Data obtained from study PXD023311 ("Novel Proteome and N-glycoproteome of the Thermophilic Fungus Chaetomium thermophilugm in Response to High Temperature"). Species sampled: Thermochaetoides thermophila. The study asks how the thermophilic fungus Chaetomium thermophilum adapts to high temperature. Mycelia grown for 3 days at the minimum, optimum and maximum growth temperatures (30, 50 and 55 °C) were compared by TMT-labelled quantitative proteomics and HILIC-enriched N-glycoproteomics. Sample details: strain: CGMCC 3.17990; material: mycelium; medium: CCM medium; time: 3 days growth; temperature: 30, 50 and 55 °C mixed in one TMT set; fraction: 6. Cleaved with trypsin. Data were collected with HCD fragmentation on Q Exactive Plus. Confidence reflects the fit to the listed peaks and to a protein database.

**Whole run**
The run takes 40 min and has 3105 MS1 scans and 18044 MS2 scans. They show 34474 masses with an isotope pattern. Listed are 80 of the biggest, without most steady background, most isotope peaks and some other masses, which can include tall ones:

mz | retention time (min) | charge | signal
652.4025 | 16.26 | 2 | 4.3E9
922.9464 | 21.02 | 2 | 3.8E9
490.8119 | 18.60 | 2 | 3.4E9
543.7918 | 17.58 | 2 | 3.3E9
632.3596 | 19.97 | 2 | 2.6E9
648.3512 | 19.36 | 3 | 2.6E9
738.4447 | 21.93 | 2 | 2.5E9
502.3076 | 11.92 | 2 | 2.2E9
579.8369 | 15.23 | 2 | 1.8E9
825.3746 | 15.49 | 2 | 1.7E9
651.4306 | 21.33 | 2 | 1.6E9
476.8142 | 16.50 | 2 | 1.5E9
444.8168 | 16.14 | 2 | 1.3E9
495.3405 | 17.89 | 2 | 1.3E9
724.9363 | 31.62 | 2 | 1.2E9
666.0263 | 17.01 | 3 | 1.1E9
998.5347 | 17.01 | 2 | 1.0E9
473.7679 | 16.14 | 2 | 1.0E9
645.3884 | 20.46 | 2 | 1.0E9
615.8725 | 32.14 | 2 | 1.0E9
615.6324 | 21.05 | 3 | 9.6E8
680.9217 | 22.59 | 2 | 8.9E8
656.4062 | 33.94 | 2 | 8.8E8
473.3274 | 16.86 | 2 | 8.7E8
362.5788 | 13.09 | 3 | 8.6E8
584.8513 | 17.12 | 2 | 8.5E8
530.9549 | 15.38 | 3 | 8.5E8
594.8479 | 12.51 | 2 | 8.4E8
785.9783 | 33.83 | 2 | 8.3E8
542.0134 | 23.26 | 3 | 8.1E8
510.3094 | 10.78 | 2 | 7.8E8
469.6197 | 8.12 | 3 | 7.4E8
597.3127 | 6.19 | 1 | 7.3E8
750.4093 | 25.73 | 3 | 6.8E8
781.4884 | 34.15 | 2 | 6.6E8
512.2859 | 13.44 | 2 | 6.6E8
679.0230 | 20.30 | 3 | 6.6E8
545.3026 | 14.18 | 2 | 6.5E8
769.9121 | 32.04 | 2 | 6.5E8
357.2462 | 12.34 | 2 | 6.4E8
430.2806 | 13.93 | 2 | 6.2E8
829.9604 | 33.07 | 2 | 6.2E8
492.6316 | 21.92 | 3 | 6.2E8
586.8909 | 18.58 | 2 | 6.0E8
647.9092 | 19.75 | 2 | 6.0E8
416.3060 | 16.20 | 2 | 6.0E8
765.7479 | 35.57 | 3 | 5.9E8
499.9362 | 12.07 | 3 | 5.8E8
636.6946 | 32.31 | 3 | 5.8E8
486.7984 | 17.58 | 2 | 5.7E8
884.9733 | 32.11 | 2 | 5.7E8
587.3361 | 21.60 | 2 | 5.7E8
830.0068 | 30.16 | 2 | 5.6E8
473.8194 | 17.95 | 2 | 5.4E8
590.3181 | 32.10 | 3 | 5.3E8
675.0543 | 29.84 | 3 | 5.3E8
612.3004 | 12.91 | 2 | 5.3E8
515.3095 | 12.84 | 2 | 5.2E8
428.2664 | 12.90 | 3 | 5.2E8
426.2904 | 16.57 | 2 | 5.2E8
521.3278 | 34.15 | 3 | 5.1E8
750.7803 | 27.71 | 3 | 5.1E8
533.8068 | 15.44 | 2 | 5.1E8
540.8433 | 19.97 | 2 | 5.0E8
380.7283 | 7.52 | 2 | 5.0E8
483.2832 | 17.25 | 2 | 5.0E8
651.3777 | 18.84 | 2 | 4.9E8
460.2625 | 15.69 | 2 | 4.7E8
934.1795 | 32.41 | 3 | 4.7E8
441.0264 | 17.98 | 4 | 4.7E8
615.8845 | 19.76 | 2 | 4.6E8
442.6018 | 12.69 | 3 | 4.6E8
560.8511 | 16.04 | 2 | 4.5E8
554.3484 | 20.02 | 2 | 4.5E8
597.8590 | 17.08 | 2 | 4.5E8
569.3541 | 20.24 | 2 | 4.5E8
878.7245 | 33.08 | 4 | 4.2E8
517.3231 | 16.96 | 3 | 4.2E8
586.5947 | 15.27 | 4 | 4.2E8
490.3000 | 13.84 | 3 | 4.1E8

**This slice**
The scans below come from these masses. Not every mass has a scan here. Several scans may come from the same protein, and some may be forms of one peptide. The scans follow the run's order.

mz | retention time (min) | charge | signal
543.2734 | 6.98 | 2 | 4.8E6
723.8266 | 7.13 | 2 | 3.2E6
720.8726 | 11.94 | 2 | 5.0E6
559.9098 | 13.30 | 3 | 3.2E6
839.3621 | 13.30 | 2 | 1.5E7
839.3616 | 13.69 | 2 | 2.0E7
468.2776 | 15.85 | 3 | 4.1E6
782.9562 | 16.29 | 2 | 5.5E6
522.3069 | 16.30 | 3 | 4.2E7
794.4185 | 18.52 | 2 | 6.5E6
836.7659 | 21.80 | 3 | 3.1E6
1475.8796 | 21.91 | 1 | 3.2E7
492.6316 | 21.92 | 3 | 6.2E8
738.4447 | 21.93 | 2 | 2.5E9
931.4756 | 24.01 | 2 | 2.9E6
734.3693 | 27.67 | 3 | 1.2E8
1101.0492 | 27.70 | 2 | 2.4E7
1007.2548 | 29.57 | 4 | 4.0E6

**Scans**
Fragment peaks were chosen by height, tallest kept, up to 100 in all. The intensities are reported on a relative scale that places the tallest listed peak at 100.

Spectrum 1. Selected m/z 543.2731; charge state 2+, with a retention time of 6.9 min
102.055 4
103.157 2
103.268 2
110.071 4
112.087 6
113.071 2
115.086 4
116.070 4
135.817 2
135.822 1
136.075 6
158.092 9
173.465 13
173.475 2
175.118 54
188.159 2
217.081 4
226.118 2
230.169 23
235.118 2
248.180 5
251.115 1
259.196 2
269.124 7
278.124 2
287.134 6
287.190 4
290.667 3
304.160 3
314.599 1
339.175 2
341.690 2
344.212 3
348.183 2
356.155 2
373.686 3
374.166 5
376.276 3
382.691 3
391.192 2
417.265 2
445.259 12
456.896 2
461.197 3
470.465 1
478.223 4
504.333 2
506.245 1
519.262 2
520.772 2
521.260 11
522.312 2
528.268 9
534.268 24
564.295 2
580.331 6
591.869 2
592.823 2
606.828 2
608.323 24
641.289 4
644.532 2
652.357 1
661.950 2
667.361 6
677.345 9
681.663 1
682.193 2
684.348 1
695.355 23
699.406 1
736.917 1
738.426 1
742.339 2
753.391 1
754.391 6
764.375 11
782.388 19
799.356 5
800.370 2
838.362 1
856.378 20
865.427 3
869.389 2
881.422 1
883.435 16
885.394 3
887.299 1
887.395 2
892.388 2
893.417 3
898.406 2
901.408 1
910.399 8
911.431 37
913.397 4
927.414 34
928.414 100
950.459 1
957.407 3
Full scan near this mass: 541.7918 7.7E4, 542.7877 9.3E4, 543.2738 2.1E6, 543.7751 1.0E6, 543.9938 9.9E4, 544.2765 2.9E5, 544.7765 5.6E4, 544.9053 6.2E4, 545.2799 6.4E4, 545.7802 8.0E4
Fragment annotation: 175.118 -> y1 +R | 304.160 -> y2 +E | 391.192 -> y3 +S | 478.223 -> y4 +S | 641.289 -> y5 +Y | 742.339 -> y6 +T | 799.356 -> y7 +G | 287.190 -> b1 +(tmt)-G | 344.212 -> b2 +G | 445.259 -> b3 +T | 608.323 -> b4 +Y | 695.355 -> b5 +S | 782.388 -> b6 +S | 911.431 -> b7 +E | 158.092 -> y1-NH3 | 287.134 -> y2-NH3 | 374.166 -> y3-NH3 | 461.197 -> y4-NH3 | 677.345 -> b5-H2O | 764.375 -> b6-H2O | 893.417 -> b7-H2O | 259.196 -> a1 | 417.265 -> a3 | 580.331 -> a4 | 667.361 -> a5 | 754.391 -> a6 | 883.435 -> a7 | 534.268 -> parent-H2O++ | 217.081 -> int SE | 102.055 -> immonium E | 112.087 -> immonium R-NH3 | 136.075 -> immonium Y | 230.169 -> whole tag
Assignment: (tmt)-GGTYSSER
ID confidence: 99%
Protein: Glucanase (CTHT_0031000, G0S477, Chaetomium thermophilum)

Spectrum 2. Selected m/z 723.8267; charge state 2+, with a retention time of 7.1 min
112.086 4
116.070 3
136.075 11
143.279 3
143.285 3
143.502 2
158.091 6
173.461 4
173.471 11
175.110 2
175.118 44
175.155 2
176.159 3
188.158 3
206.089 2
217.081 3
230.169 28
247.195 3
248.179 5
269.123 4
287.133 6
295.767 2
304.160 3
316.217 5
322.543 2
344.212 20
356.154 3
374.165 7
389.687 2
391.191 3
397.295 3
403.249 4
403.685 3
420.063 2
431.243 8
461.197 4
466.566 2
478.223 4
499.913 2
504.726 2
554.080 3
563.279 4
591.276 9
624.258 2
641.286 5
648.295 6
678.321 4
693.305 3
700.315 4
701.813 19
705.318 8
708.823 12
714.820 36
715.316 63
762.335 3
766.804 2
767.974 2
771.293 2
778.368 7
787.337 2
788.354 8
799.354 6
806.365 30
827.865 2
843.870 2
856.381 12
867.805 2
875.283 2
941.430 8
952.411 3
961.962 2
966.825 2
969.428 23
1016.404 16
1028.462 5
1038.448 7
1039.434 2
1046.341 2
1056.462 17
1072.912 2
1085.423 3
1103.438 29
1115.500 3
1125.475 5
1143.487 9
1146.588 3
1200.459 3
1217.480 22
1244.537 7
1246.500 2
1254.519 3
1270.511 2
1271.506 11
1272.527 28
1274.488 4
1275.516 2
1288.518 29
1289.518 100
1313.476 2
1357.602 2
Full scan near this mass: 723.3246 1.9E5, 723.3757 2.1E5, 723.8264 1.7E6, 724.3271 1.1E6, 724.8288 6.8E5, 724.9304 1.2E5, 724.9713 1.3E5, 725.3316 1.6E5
Against scan 1, the neutral mass is about 361.11 Da heavier. Recurring here: scan 1's y1, y2, y3, y4, y5 and y7. Shifted by that mass: scan 1's b1 to 648.295 (b4 here), b2 to 705.318 (b5 here), b3 to 806.365 (b6 here), b4 to 969.428 (b7 here), b5 to 1056.462 (b8 here).
Fragment annotation: 175.118 -> y1 +R | 304.160 -> y2 +E | 391.191 -> y3 +S | 478.223 -> y4 +S | 641.286 -> y5 +Y | 799.354 -> y7 +GT | 856.381 -> y8 +G | 1016.404 -> y9 +C(cam) | 1103.438 -> y10 +S | 344.212 -> b1 +(tmt)-N | 431.243 -> b2 +S | 591.276 -> b3 +C(cam) | 648.295 -> b4 +G | 705.318 -> b5 +G | 806.365 -> b6 +T | 969.428 -> b7 +Y | 1056.462 -> b8 +S | 1143.487 -> b9 +S | 1272.527 -> b10 +E | 158.091 -> y1-NH3 | 287.133 -> y2-NH3 | 374.165 -> y3-NH3 | 461.197 -> y4-NH3 | 624.258 -> y5-NH3 | 1085.423 -> y10-H2O | 788.354 -> b6-H2O | 1038.448 -> b8-H2O | 1039.434 -> b8-NH3 | 1125.475 -> b9-H2O | 1254.519 -> b10-H2O | 316.217 -> a1 | 403.249 -> a2 | 563.279 -> a3 | 778.368 -> a6 | 941.430 -> a7 | 1028.462 -> a8 | 1115.500 -> a9 | 1244.537 -> a10 | 714.820 -> parent-H2O++ | 715.316 -> parent-NH3++ | 217.081 -> int SE | 112.086 -> immonium R-NH3 | 136.075 -> immonium Y | 230.169 -> whole tag
Assignment: (tmt)-NSC(cam)GGTYSSER
ID confidence: 99%
Protein: Glucanase (CTHT_0031000, G0S477, Chaetomium thermophilum)

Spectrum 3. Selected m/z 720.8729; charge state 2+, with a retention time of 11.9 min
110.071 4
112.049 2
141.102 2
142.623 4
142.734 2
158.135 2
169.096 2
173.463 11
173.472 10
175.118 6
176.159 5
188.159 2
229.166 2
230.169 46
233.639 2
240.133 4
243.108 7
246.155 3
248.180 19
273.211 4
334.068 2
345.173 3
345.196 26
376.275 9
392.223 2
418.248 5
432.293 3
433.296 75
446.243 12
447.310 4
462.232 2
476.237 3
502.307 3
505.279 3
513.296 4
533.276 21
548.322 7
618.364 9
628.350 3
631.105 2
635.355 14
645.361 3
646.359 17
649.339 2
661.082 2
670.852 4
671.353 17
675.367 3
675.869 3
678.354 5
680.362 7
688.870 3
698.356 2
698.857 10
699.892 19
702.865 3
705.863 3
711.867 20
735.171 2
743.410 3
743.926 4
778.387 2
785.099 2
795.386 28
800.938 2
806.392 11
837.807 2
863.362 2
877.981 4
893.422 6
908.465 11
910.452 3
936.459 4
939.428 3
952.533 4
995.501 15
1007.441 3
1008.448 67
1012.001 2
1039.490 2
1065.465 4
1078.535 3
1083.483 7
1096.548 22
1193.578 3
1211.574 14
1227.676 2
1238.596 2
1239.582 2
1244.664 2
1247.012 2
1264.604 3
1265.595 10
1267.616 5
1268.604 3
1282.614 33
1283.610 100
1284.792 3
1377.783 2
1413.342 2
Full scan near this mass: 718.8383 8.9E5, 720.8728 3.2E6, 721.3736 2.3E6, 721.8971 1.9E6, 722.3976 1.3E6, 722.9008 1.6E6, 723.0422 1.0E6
Fragment annotation: 376.275 -> y1 +K(tmt) | 433.296 -> y2 +G | 548.322 -> y3 +D | 635.355 -> y4 +S | 795.386 -> y5 +C(cam) | 908.465 -> y6 +I | 995.501 -> y7 +S | 1096.548 -> y8 +T | 345.196 -> b1 +(tmt)-D | 446.243 -> b2 +T | 533.276 -> b3 +S | 646.359 -> b4 +I | 806.392 -> b5 +C(cam) | 893.422 -> b6 +S | 1008.448 -> b7 +D | 1065.465 -> b8 +G | 1078.535 -> y8-H2O | 628.350 -> b4-H2O | 418.248 -> a2 | 505.279 -> a3 | 618.364 -> a4 | 711.867 -> parent-H2O++ | 230.169 -> whole tag
Assignment: (tmt)-DTSIC(cam)SDGK(tmt)
ID confidence: 99%
Protein: Glucanase (CTHT_0031000, G0S477, Chaetomium thermophilum)

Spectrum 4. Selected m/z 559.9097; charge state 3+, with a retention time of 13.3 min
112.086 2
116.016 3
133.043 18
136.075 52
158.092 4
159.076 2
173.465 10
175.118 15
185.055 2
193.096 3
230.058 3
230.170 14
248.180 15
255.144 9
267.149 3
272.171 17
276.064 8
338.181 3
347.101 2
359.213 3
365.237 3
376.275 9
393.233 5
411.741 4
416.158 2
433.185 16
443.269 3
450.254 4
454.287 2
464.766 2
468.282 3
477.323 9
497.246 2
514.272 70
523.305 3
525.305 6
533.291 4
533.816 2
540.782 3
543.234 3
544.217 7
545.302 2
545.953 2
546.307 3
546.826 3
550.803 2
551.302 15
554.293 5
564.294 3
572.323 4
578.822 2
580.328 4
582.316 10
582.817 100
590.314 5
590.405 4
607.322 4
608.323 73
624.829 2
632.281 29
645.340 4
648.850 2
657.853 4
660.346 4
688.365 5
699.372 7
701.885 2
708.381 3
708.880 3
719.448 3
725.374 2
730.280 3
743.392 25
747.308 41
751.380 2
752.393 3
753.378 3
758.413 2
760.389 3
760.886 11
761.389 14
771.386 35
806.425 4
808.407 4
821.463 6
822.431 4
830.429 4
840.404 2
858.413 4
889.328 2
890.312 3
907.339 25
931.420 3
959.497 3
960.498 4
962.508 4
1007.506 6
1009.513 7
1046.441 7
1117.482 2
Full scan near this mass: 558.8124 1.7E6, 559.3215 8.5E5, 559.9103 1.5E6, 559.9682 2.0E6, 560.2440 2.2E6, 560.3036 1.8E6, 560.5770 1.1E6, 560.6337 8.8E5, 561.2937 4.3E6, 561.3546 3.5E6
Fragment annotation: 175.118 -> y1 +R | 272.171 -> y2 +P | 632.281 -> y5 +AQ(deam)C(cam) | 747.308 -> y6 +D | 907.339 -> y7 +C(cam) | 393.233 -> b1 +(tmt)-Y | 450.254 -> b2 +G | 551.302 -> b3 +T | 608.323 -> b4 +G | 771.386 -> b5 +Y | 931.420 -> b6 +C(cam) | 1046.441 -> b7 +D | 1117.482 -> b8 +A | 158.092 -> y1-NH3 | 255.144 -> y2-NH3 | 543.234 -> y4-H2O | 544.217 -> y4-NH3 | 730.280 -> y6-NH3 | 889.328 -> y7-H2O | 890.312 -> y7-NH3 | 533.291 -> b3-H2O | 590.314 -> b4-H2O | 753.378 -> b5-H2O | 365.237 -> a1 | 523.305 -> a3 | 580.328 -> a4 | 743.392 -> a5 | 159.076 -> int GT | 276.064 -> int C(cam)D | 347.101 -> int C(cam)DA | 112.086 -> immonium R-NH3 | 133.043 -> immonium C(cam) | 136.075 -> immonium Y | 230.170 -> whole tag
Assignment: (tmt)-YGTGYC(cam)DAQ(deam)C(cam)PR
ID confidence: 90%
Protein: Glucanase (CTHT_0031000, G0S477, Chaetomium thermophilum)

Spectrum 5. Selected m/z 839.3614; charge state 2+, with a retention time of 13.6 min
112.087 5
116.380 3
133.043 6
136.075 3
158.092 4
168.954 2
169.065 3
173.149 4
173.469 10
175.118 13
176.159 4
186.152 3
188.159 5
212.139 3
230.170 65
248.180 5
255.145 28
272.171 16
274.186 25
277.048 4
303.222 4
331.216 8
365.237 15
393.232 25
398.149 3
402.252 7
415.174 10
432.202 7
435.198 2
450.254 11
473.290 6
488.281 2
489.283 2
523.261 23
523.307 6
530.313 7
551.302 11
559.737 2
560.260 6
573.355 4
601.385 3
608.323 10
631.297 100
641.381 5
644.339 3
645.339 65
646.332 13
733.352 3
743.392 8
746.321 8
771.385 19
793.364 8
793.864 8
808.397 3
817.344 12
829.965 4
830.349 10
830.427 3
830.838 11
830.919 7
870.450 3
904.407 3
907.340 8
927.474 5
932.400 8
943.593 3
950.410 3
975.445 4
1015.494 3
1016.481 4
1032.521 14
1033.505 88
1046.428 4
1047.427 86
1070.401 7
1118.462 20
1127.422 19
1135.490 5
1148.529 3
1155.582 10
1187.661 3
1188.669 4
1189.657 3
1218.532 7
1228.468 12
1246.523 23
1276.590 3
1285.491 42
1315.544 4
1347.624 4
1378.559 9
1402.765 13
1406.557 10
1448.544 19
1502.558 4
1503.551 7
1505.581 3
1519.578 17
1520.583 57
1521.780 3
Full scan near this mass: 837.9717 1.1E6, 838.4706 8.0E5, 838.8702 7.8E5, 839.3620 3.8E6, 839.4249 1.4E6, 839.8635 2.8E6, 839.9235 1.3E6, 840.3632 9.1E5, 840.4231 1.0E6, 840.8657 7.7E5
The same neutral mass and time as scan 4, whose b2, b3, b4, b5, b7, y2 and y7 recur. So it is probably the same peptide, although on its own this scan gives no match.
Fragment annotation: no assignments
Assignment: unidentified

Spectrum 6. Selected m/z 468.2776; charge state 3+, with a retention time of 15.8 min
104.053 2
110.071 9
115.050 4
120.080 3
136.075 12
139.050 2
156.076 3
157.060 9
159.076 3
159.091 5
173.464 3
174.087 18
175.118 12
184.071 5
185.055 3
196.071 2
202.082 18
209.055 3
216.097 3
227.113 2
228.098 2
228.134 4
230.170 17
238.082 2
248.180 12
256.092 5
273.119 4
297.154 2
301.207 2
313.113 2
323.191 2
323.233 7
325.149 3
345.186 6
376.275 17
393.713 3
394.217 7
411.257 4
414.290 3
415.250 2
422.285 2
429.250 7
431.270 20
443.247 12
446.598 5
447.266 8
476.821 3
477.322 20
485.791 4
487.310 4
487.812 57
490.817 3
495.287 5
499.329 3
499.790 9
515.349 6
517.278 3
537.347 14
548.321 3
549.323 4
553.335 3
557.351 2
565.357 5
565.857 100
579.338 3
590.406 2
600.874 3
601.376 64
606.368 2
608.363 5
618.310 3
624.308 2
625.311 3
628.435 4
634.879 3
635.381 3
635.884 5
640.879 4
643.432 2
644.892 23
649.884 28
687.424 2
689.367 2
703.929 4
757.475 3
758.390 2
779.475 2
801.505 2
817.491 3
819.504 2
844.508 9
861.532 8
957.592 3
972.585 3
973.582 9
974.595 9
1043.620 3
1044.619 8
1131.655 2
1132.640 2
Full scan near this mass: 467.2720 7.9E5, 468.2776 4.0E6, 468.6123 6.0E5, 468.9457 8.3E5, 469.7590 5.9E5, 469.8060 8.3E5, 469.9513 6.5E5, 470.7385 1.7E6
Fragment annotation: 175.118 -> y1 +R | 323.233 -> y3++ +IK(tmt) | 861.532 -> y5 +SE | 431.270 -> y5++ | 487.812 -> y6++ +L | 537.347 -> y7++ +V | 565.857 -> y8++ +G | 601.376 -> y9++ +A | 644.892 -> y10++ +S | 202.082 -> b2 +NS | 273.119 -> b3 +A | 515.349 -> y2-NH3 | 628.435 -> y3-NH3 | 757.475 -> y4-NH3 | 844.508 -> y5-NH3 | 957.592 -> y6-NH3 | 635.884 -> y10-H2O++ | 184.071 -> b2-H2O | 185.055 -> b2-NH3 | 256.092 -> b3-NH3 | 313.113 -> b4-NH3 | 174.087 -> a2 | 159.076 -> int SA | 216.097 -> int SAG | 228.134 -> int AGV | 443.247 -> int LSEI | 687.424 -> int SEIK(tmt) | 230.170 -> whole tag
Assignment: NSAGVLSEIK(tmt)R
ID confidence: 99%
Protein: Glucanase (CTHT_0031000, G0S477, Chaetomium thermophilum)

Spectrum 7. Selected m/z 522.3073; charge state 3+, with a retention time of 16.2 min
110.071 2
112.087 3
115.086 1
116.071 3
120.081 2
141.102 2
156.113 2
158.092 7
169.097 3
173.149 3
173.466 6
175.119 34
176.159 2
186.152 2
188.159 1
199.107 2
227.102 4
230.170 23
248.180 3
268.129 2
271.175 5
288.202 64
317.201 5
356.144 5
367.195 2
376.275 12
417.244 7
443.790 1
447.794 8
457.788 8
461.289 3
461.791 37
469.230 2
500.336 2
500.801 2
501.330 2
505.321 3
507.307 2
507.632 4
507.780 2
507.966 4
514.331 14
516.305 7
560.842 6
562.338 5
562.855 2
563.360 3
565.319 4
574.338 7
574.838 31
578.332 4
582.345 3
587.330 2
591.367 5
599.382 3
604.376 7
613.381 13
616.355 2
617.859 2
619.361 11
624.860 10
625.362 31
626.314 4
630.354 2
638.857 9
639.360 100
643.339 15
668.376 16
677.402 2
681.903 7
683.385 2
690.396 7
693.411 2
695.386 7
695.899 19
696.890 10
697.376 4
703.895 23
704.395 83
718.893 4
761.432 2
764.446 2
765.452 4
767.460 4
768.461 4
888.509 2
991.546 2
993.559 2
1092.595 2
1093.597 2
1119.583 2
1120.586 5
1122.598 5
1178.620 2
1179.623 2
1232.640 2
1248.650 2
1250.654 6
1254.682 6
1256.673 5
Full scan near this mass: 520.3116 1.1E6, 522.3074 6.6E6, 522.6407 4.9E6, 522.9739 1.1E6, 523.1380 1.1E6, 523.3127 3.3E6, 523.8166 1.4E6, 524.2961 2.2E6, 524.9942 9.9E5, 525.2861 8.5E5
Fragment annotation: 175.119 -> y1 +R | 288.202 -> y2 +L | 417.244 -> y3 +E | 643.339 -> y5 +PE | 500.801 -> y6++ +K(tmt) | 574.338 -> y7++ +F | 624.860 -> y8++ +T | 317.201 -> b1 +(tmt)-S | 565.319 -> b3 +TF | 461.791 -> b4++ +K(tmt) | 574.838 -> b6++ +PE | 639.360 -> b7++ +E | 695.899 -> b8++ +L | 158.092 -> y1-NH3 | 271.175 -> y2-NH3 | 626.314 -> y5-NH3 | 630.354 -> b7-H2O++ | 516.305 -> parent-H2O+++ | 199.107 -> int PE-CO | 227.102 -> int PE | 356.144 -> int PEE | 469.230 -> int PEEL | 112.087 -> immonium R-NH3 | 120.081 -> immonium F | 230.170 -> whole tag
Assignment: (tmt)-STFK(tmt)PEELR
ID confidence: 99%
Protein: Importin subunit alpha (CTHT_0052900, G0SDT2, Chaetomium thermophilum)

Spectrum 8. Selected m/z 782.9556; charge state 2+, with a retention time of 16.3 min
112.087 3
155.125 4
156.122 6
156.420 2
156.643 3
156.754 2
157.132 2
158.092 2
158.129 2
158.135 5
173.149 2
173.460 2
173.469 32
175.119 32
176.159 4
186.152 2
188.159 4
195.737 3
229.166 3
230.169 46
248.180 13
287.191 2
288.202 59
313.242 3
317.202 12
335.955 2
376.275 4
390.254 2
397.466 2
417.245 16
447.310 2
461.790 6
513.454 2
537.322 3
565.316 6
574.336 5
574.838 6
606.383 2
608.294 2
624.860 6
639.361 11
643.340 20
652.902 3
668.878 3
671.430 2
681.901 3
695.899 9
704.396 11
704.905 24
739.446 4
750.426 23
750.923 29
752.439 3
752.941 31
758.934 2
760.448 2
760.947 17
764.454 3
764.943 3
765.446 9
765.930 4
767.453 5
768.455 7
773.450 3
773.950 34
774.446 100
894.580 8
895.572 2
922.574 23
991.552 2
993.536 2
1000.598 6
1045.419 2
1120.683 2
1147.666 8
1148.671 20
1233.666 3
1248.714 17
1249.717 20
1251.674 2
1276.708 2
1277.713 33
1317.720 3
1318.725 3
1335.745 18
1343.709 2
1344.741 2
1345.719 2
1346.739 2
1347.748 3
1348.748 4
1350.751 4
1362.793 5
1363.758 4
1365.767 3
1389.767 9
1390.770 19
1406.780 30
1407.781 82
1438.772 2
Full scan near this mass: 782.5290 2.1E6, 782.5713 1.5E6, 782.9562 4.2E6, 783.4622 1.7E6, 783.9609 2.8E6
Same neutral mass as scan 7, in a different charge state and at about the same time. The peaks in common include scan 7's b7++, b8++, y1, y2, y3, y5, y7++ and y8++.
Fragment annotation: 175.119 -> y1 +R | 288.202 -> y2 +L | 417.245 -> y3 +E | 643.340 -> y5 +PE | 1000.598 -> y6 +K(tmt) | 1147.666 -> y7 +F | 574.336 -> y7++ | 1248.714 -> y8 +T | 624.860 -> y8++ | 317.202 -> b1 +(tmt)-S | 565.316 -> b3 +TF | 922.574 -> b4 +K(tmt) | 461.790 -> b4++ | 1148.671 -> b6 +PE | 574.838 -> b6++ | 1277.713 -> b7 +E | 639.361 -> b7++ | 695.899 -> b8++ +L | 158.092 -> y1-NH3 | 390.254 -> a2 | 537.322 -> a3 | 894.580 -> a4 | 1249.717 -> a7 | 773.950 -> parent-H2O++ | 774.446 -> parent-NH3++ | 606.383 -> int TFK(tmt) | 112.087 -> immonium R-NH3 | 230.169 -> whole tag
Assignment: (tmt)-STFK(tmt)PEELR
ID confidence: 99%
Protein: Importin subunit alpha (CTHT_0052900, G0SDT2, Chaetomium thermophilum)

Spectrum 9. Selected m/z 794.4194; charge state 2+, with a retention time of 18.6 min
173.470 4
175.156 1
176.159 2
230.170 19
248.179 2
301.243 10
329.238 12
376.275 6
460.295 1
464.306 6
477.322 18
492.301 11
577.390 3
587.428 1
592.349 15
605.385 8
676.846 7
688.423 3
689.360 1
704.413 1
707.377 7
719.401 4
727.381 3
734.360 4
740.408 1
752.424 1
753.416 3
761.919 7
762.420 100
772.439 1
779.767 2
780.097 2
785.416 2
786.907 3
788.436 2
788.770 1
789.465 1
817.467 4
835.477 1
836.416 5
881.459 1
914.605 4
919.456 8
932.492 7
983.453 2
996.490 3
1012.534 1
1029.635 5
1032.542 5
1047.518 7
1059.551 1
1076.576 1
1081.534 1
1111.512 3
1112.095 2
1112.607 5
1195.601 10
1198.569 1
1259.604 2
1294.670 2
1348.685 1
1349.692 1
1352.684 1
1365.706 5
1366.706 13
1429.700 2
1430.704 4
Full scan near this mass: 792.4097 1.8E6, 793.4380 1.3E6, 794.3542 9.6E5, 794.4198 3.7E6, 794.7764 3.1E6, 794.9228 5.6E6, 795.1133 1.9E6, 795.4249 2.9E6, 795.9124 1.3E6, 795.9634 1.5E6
Fragment annotation: 376.275 -> y1 +K(tmt) | 477.322 -> y2 +T | 592.349 -> y3 +D | 707.377 -> y4 +N(deam) | 836.416 -> y5 +E | 983.453 -> y6 +M(ox) | 1259.604 -> y8 +YL | 329.238 -> b1 +(tmt)-V | 492.301 -> b2 +Y | 605.385 -> b3 +L | 752.424 -> b4 +M(ox) | 881.459 -> b5 +E | 996.490 -> b6 +N(deam) | 1111.512 -> b7 +D | 460.295 -> y2-NH3 | 689.360 -> y4-H2O | 919.456 -> y6-CH4SO | 1032.542 -> y7-CH4SO | 1195.601 -> y8-CH4SO | 688.423 -> b4-CH4SO | 817.467 -> b5-CH4SO | 932.492 -> b6-CH4SO | 1047.518 -> b7-CH4SO | 301.243 -> a1 | 464.306 -> a2 | 577.390 -> a3 | 762.420 -> parent-CH4SO++ | 785.416 -> parent-H2O++ | 230.170 -> whole tag
Assignment: (tmt)-VYLM(ox)EN(deam)DTK(tmt)
ID confidence: 99%
Protein: Glucanase (CTHT_0031000, G0S477, Chaetomium thermophilum)

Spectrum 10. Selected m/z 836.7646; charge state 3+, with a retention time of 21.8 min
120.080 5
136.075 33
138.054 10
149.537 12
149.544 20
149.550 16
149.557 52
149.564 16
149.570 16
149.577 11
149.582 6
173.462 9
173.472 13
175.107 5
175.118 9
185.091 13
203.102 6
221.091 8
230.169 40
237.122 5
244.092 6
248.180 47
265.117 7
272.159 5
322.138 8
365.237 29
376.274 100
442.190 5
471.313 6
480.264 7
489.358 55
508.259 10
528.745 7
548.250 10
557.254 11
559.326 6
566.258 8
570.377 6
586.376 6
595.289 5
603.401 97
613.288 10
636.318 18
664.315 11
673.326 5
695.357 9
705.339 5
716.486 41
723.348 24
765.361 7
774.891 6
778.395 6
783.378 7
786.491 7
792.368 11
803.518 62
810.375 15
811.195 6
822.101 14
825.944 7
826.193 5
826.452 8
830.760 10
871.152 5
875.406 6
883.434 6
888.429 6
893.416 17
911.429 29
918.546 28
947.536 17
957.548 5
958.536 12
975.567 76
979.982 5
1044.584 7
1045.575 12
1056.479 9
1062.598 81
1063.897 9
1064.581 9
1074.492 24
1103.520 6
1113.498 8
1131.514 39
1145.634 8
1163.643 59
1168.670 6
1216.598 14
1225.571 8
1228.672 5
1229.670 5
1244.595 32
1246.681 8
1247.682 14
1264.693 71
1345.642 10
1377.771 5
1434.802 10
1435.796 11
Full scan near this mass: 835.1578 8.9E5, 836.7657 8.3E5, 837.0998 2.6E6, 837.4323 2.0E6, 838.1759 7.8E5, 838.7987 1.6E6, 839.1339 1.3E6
Fragment annotation: 376.274 -> y1 +K(tmt) | 489.358 -> y2 +L | 603.401 -> y3 +N | 716.486 -> y4 +L | 803.518 -> y5 +S | 918.546 -> y6 +D | 975.567 -> y7 +G | 1062.598 -> y8 +S | 1163.643 -> y9 +T | 1264.693 -> y10 +T | 1377.771 -> y11 +I | 1434.802 -> y12 +G | 636.318 -> b4 | 723.348 -> b5 +S | 810.375 -> b6 +S | 911.429 -> b7 +T | 1074.492 -> b8 +Y | 1131.514 -> b9 +G | 1244.595 -> b10 +I | 1345.642 -> b11 +T | 586.376 -> y3-NH3 | 786.491 -> y5-NH3 | 957.548 -> y7-H2O | 958.536 -> y7-NH3 | 1044.584 -> y8-H2O | 1045.575 -> y8-NH3 | 1145.634 -> y9-H2O | 1246.681 -> y10-H2O | 705.339 -> b5-H2O | 792.368 -> b6-H2O | 893.416 -> b7-H2O | 1056.479 -> b8-H2O | 1113.498 -> b9-H2O | 695.357 -> a5 | 883.434 -> a7 | 1103.520 -> a9 | 1216.598 -> a10 | 830.760 -> parent-H2O+++ | 175.107 -> int TT-CO | 185.091 -> int TT-H2O | 203.102 -> int TT | 221.091 -> int YG | 237.122 -> int TY-CO | 265.117 -> int TY | 272.159 -> int GIT | 322.138 -> int TYG | 136.075 -> immonium Y | 230.169 -> whole tag | 1435.796 -> y12 isotope
Assignment: (tmt)-GADYSSTYGITTSGDSLNLK(tmt)
ID confidence: 99%
Protein: Glucanase (CTHT_0031000, G0S477, Chaetomium thermophilum)

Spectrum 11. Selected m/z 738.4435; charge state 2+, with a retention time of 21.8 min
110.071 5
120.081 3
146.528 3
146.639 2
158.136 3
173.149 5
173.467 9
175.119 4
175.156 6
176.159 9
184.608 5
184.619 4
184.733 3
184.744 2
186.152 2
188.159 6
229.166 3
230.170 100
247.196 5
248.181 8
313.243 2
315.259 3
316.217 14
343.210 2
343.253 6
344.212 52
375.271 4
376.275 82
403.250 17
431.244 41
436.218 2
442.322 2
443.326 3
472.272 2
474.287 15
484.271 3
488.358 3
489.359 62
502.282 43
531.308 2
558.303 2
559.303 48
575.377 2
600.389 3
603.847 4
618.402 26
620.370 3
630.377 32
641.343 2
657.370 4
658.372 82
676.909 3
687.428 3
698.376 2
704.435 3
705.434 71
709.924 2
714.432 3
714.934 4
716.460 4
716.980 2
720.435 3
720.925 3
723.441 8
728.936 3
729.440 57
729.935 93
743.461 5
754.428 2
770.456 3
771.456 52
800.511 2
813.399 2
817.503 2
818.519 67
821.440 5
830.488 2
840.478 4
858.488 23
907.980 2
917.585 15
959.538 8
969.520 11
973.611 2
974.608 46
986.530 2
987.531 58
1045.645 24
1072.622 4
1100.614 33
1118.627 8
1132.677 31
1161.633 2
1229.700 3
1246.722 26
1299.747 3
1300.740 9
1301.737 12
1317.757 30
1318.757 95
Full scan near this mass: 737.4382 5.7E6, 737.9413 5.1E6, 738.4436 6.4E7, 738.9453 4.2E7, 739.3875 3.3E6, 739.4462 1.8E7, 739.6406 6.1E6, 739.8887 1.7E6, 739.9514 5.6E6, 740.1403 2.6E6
Fragment annotation: 376.275 -> y1 +K(tmt) | 489.359 -> y2 +I | 618.402 -> y3 +E | 705.434 -> y4 +S | 818.519 -> y5 +L | 917.585 -> y6 +V | 974.608 -> y7 +G | 1045.645 -> y8 +A | 1132.677 -> y9 +S | 344.212 -> b1 +(tmt)-N | 431.244 -> b2 +S | 502.282 -> b3 +A | 559.303 -> b4 +G | 658.372 -> b5 +V | 771.456 -> b6 +L | 858.488 -> b7 +S | 987.531 -> b8 +E | 1100.614 -> b9 +I | 600.389 -> y3-H2O | 687.428 -> y4-H2O | 800.511 -> y5-H2O | 484.271 -> b3-H2O | 641.343 -> b5-NH3 | 754.428 -> b6-NH3 | 840.478 -> b7-H2O | 969.520 -> b8-H2O | 316.217 -> a1 | 403.250 -> a2 | 474.287 -> a3 | 531.308 -> a4 | 630.377 -> a5 | 743.461 -> a6 | 830.488 -> a7 | 959.538 -> a8 | 1072.622 -> a9 | 729.440 -> parent-H2O++ | 729.935 -> parent-NH3++ | 230.170 -> whole tag
Assignment: (tmt)-NSAGVLSEIK(tmt)
ID confidence: 99%
Protein: Glucanase (CTHT_0031000, G0S477, Chaetomium thermophilum)

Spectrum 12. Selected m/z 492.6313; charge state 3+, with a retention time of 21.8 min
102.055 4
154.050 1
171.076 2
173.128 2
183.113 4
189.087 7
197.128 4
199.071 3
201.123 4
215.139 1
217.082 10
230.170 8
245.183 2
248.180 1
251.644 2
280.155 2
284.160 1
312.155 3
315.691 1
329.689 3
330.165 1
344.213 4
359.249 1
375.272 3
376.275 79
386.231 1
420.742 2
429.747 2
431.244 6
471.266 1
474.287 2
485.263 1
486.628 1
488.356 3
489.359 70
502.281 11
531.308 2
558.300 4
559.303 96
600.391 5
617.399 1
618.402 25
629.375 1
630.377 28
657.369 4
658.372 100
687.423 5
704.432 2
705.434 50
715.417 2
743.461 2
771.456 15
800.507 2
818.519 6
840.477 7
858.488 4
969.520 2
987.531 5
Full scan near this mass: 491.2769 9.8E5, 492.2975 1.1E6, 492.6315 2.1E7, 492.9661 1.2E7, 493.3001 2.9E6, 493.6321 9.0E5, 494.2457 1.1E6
Same neutral mass as scan 11, at another charge and at about the same time. Recurring here: that scan's b6, b7, b8, y1, y2, y3, y4 and y5.
Fragment annotation: 376.275 -> y1 +K(tmt) | 489.359 -> y2 +I | 245.183 -> y2++ | 618.402 -> y3 +E | 705.434 -> y4 +S | 818.519 -> y5 +L | 344.213 -> b1 +(tmt)-N | 431.244 -> b2 +S | 502.281 -> b3 +A | 559.303 -> b4 +G | 658.372 -> b5 +V | 771.456 -> b6 +L | 858.488 -> b7 +S | 987.531 -> b8 +E | 359.249 -> y1-NH3 | 600.391 -> y3-H2O | 687.423 -> y4-H2O | 800.507 -> y5-H2O | 840.477 -> b7-H2O | 969.520 -> b8-H2O | 474.287 -> a3 | 531.308 -> a4 | 630.377 -> a5 | 743.461 -> a6 | 486.628 -> parent-H2O+++ | 173.128 -> int LS-CO | 183.113 -> int LS-H2O | 189.087 -> int SE-CO | 199.071 -> int SE-H2O | 201.123 -> int LS | 217.082 -> int SE | 312.155 -> int LSE-H2O | 330.165 -> int LSE | 102.055 -> immonium E | 230.170 -> whole tag
Assignment: (tmt)-NSAGVLSEIK(tmt)
ID confidence: 99%
Protein: Glucanase (CTHT_0031000, G0S477, Chaetomium thermophilum)

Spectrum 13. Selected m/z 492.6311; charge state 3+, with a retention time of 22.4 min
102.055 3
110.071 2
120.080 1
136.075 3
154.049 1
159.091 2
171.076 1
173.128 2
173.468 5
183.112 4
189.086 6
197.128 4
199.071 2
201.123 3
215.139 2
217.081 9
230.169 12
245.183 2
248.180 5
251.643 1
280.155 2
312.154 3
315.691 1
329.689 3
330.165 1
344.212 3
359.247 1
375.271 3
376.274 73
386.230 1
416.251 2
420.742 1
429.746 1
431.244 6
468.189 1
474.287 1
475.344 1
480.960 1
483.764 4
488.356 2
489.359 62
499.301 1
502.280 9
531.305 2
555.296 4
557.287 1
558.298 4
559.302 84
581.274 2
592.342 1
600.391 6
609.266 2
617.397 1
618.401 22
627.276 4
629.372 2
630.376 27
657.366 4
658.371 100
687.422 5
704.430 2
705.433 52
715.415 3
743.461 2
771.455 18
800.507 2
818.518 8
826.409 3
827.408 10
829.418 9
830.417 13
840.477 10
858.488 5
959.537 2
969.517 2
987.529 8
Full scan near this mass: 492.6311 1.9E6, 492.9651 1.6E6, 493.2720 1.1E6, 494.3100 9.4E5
Same precursor as scan 12. The peaks in common include scan 12's b7, b8, y1, y2, y2++, y3, y4 and y5.
Fragment annotation: 376.274 -> y1 +K(tmt) | 489.359 -> y2 +I | 245.183 -> y2++ | 618.401 -> y3 +E | 705.433 -> y4 +S | 818.518 -> y5 +L | 344.212 -> b1 +(tmt)-N | 431.244 -> b2 +S | 502.280 -> b3 +A | 559.302 -> b4 +G | 658.371 -> b5 +V | 771.455 -> b6 +L | 858.488 -> b7 +S | 987.529 -> b8 +E | 359.247 -> y1-NH3 | 600.391 -> y3-H2O | 687.422 -> y4-H2O | 800.507 -> y5-H2O | 840.477 -> b7-H2O | 969.517 -> b8-H2O | 474.287 -> a3 | 531.305 -> a4 | 630.376 -> a5 | 743.461 -> a6 | 959.537 -> a8 | 173.128 -> int LS-CO | 183.112 -> int LS-H2O | 189.086 -> int SE-CO | 199.071 -> int SE-H2O | 201.123 -> int LS | 217.081 -> int SE | 312.154 -> int LSE-H2O | 330.165 -> int LSE | 102.055 -> immonium E | 230.169 -> whole tag
Assignment: (tmt)-NSAGVLSEIK(tmt)
ID confidence: 99%
Protein: Glucanase (CTHT_0031000, G0S477, Chaetomium thermophilum)

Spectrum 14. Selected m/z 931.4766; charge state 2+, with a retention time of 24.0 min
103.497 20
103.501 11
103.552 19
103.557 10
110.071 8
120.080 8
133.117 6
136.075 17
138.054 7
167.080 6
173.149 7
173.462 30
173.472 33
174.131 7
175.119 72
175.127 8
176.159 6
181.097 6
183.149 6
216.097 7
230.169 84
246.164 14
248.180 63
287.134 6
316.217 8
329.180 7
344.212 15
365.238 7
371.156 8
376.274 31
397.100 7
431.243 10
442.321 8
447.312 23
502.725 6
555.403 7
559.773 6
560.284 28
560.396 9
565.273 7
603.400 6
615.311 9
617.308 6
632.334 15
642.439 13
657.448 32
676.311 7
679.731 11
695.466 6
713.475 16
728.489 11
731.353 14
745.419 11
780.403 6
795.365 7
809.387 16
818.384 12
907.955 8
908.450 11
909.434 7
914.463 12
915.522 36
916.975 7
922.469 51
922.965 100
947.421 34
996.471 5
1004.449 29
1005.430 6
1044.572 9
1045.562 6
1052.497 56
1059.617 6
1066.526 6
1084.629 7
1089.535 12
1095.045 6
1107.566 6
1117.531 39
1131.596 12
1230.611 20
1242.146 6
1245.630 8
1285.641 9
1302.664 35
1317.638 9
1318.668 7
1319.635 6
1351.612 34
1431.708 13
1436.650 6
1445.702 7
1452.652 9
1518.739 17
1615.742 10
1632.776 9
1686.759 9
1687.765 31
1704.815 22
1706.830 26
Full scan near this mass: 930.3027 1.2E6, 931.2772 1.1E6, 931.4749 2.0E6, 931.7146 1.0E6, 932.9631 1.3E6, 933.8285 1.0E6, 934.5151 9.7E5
Fragment annotation: 175.119 -> y1 +R | 632.334 -> y5 | 745.419 -> y6 +L | 915.522 -> y8 +GL | 1044.572 -> y9 +E | 1131.596 -> y10 +S | 1245.630 -> y11 +N | 1302.664 -> y12 +G | 1431.708 -> y13 +E | 1518.739 -> y14 +S | 344.212 -> b1 +(tmt)-N | 431.243 -> b2 +S | 560.284 -> b3 +E | 617.308 -> b4 +G | 731.353 -> b5 +N | 818.384 -> b6 +S | 947.421 -> b7 +E | 1004.449 -> b8 +G | 1117.531 -> b9 +L | 1230.611 -> b10 +L | 1317.638 -> b11 +S | 1445.702 -> b12 +Q | 287.134 -> y2-NH3 | 615.311 -> y5-NH3 | 1285.641 -> y12-NH3 | 316.217 -> a1 | 1089.535 -> a9 | 922.469 -> parent-H2O++ | 922.965 -> parent-NH3++ | 329.180 -> int LSQ | 230.169 -> whole tag
Assignment: (tmt)-NSEGNSEGLLSQLER
ID confidence: 99%
Protein: MIOS-like alpha-solenoid domain-containing protein (CTHT_0025440, G0S5Z2, Chaetomium thermophilum)

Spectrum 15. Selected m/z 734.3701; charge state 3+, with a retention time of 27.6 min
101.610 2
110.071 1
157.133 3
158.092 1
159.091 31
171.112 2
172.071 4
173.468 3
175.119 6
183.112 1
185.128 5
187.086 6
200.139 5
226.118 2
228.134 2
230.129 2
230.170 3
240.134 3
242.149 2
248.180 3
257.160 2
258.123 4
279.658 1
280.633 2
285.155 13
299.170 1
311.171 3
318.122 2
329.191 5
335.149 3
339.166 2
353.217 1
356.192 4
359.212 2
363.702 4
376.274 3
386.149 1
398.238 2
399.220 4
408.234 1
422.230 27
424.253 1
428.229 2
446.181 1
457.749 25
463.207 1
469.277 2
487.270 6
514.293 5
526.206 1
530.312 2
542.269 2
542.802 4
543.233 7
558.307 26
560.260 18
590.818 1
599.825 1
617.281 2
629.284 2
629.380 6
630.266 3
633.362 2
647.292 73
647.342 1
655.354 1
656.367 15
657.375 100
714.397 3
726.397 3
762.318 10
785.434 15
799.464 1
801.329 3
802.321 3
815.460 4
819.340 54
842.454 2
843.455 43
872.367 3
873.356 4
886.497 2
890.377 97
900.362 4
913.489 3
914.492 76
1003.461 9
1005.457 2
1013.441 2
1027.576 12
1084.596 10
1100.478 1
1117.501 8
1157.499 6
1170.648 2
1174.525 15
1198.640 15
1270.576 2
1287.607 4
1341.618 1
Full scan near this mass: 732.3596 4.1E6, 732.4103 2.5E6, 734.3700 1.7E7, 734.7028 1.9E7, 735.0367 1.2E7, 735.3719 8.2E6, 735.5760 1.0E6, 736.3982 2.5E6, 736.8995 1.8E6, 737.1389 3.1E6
Fragment annotation: 175.119 -> y1 +R | 335.149 -> y2 +C(cam) | 463.207 -> y3 +Q | 560.260 -> y4 +P | 280.633 -> y4++ | 647.292 -> y5 +S | 762.318 -> y6 +D | 819.340 -> y7 +G | 890.377 -> y8 +A | 1003.461 -> y9 +I | 1117.501 -> y10 +N | 1174.525 -> y11 +G | 1287.607 -> y12 +L | 359.212 -> b1 +(tmt)-E | 487.270 -> b2 +Q | 558.307 -> b3 +A | 657.375 -> b4 +V | 843.455 -> b5 +W | 914.492 -> b6 +A | 1027.576 -> b7 +L | 1084.596 -> b8 +G | 1198.640 -> b9 +N | 158.092 -> y1-NH3 | 318.122 -> y2-NH3 | 446.181 -> y3-NH3 | 543.233 -> y4-NH3 | 629.284 -> y5-H2O | 630.266 -> y5-NH3 | 801.329 -> y7-H2O | 802.321 -> y7-NH3 | 872.367 -> y8-H2O | 873.356 -> y8-NH3 | 1100.478 -> y10-NH3 | 1157.499 -> y11-NH3 | 1270.576 -> y12-NH3 | 1341.618 -> y13-NH3 | 530.312 -> a3 | 629.380 -> a4 | 815.460 -> a5 | 886.497 -> a6 | 1170.648 -> a9 | 157.133 -> int AL-CO | 171.112 -> int AV | 172.071 -> int GN | 185.128 -> int AL | 200.139 -> int NI-CO | 226.118 -> int PQ | 228.134 -> int NI | 230.129 -> int WA-CO | 242.149 -> int ALG | 258.123 -> int WA | 285.155 -> int LGN | 299.170 -> int QAV | 356.192 -> int ALGN | 386.149 -> int PQC(cam) | 398.238 -> int LGNI | 428.229 -> int AVWA | 159.091 -> immonium W | 230.170 -> whole tag
Assignment: (tmt)-EQAVWALGNIAGDSPQC(cam)R
ID confidence: 99%
Protein: Importin subunit alpha (CTHT_0052900, G0SDT2, Chaetomium thermophilum)

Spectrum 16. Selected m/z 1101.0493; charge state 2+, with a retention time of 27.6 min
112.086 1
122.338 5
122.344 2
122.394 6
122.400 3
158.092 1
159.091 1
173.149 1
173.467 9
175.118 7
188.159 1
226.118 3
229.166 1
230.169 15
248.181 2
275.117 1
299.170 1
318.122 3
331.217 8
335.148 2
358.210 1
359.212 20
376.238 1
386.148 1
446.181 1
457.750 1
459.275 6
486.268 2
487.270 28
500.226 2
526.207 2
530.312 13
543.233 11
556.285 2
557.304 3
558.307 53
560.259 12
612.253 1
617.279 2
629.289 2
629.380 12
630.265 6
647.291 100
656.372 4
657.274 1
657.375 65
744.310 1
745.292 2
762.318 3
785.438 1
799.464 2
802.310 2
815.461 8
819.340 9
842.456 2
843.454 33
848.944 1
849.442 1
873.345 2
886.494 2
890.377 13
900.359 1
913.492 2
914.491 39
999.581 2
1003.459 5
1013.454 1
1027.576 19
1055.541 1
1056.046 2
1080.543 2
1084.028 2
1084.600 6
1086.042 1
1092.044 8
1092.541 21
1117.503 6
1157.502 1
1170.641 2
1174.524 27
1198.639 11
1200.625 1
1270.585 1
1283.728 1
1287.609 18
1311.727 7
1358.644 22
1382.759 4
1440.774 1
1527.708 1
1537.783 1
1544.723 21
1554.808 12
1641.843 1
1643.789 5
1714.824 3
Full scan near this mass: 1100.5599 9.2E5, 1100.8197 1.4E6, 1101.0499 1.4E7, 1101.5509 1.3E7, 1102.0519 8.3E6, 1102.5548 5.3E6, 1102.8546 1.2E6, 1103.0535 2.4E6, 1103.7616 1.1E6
The same neutral mass as scan 15, at another charge and at about the same time. Recurring here: that scan's y5, y6, y7, y8, y9, y10, y11 and y12.
Fragment annotation: 175.118 -> y1 +R | 335.148 -> y2 +C(cam) | 560.259 -> y4 +PQ | 647.291 -> y5 +S | 762.318 -> y6 +D | 819.340 -> y7 +G | 890.377 -> y8 +A | 1003.459 -> y9 +I | 1117.503 -> y10 +N | 1174.524 -> y11 +G | 1287.609 -> y12 +L | 1358.644 -> y13 +A | 1544.723 -> y14 +W | 1643.789 -> y15 +V | 1714.824 -> y16 +A | 359.212 -> b1 +(tmt)-E | 487.270 -> b2 +Q | 558.307 -> b3 +A | 657.375 -> b4 +V | 843.454 -> b5 +W | 914.491 -> b6 +A | 1027.576 -> b7 +L | 1084.600 -> b8 +G | 1198.639 -> b9 +N | 1311.727 -> b10 +I | 1382.759 -> b11 +A | 1554.808 -> b13 +GD | 1641.843 -> b14 +S | 158.092 -> y1-NH3 | 318.122 -> y2-NH3 | 446.181 -> y3-NH3 | 543.233 -> y4-NH3 | 630.265 -> y5-NH3 | 744.310 -> y6-H2O | 745.292 -> y6-NH3 | 802.310 -> y7-NH3 | 873.345 -> y8-NH3 | 1157.502 -> y11-NH3 | 1270.585 -> y12-NH3 | 1527.708 -> y14-NH3 | 1537.783 -> b13-NH3 | 331.217 -> a1 | 459.275 -> a2 | 530.312 -> a3 | 629.380 -> a4 | 815.461 -> a5 | 886.494 -> a6 | 999.581 -> a7 | 1170.641 -> a9 | 1283.728 -> a10 | 1092.044 -> parent-H2O++ | 1092.541 -> parent-NH3++ | 226.118 -> int PQ | 299.170 -> int QAV | 386.148 -> int PQC(cam) | 112.086 -> immonium R-NH3 | 159.091 -> immonium W | 230.169 -> whole tag
Assignment: (tmt)-EQAVWALGNIAGDSPQC(cam)R
ID confidence: 99%
Protein: Importin subunit alpha (CTHT_0052900, G0SDT2, Chaetomium thermophilum)

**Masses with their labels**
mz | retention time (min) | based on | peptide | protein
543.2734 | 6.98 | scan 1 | (tmt)-GGTYSSER | Glucanase (G0S477)
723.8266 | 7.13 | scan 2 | (tmt)-NSC(cam)GGTYSSER | Glucanase (G0S477)
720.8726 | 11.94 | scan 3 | (tmt)-DTSIC(cam)SDGK(tmt) | Glucanase (G0S477)
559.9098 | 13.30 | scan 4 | (tmt)-YGTGYC(cam)DAQ(deam)C(cam)PR | Glucanase (G0S477)
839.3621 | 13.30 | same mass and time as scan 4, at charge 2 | (tmt)-YGTGYC(cam)DAQ(deam)C(cam)PR | Glucanase (G0S477)
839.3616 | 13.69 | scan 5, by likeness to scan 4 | (tmt)-YGTGYC(cam)DAQ(deam)C(cam)PR | Glucanase (G0S477)
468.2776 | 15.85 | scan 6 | NSAGVLSEIK(tmt)R | Glucanase (G0S477)
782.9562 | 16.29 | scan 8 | (tmt)-STFK(tmt)PEELR | Importin subunit alpha (G0SDT2)
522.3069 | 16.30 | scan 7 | (tmt)-STFK(tmt)PEELR | Importin subunit alpha (G0SDT2)
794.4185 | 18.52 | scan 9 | (tmt)-VYLM(ox)EN(deam)DTK(tmt) | Glucanase (G0S477)
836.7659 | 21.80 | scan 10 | (tmt)-GADYSSTYGITTSGDSLNLK(tmt) | Glucanase (G0S477)
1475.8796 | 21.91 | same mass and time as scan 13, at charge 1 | (tmt)-NSAGVLSEIK(tmt) | Glucanase (G0S477)
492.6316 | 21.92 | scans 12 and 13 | (tmt)-NSAGVLSEIK(tmt) | Glucanase (G0S477)
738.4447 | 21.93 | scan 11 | (tmt)-NSAGVLSEIK(tmt) | Glucanase (G0S477)
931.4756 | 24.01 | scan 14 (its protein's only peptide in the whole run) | (tmt)-NSEGNSEGLLSQLER | MIOS-like alpha-solenoid domain-containing protein (G0S5Z2) (rests on one peptide)
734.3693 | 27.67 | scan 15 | (tmt)-EQAVWALGNIAGDSPQC(cam)R | Importin subunit alpha (G0SDT2)
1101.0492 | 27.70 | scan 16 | (tmt)-EQAVWALGNIAGDSPQC(cam)R | Importin subunit alpha (G0SDT2)
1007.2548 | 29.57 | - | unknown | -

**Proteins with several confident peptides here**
- Scans 1, 2, 3, 4, 6, 9, 10, 11, 12 and 13: 8 peptides of Glucanase (CTHT_0031000, G0S477, Chaetomium thermophilum). These scans cover residues 75-83, 93-112, 127-135, 186-197, 260-270 and 314-324 of its 530 residues.
- Scans 7, 8, 15 and 16: 2 peptides of Importin subunit alpha (CTHT_0052900, G0SDT2, Chaetomium thermophilum). These scans cover residues 18-26 and 184-201 of its 545 residues.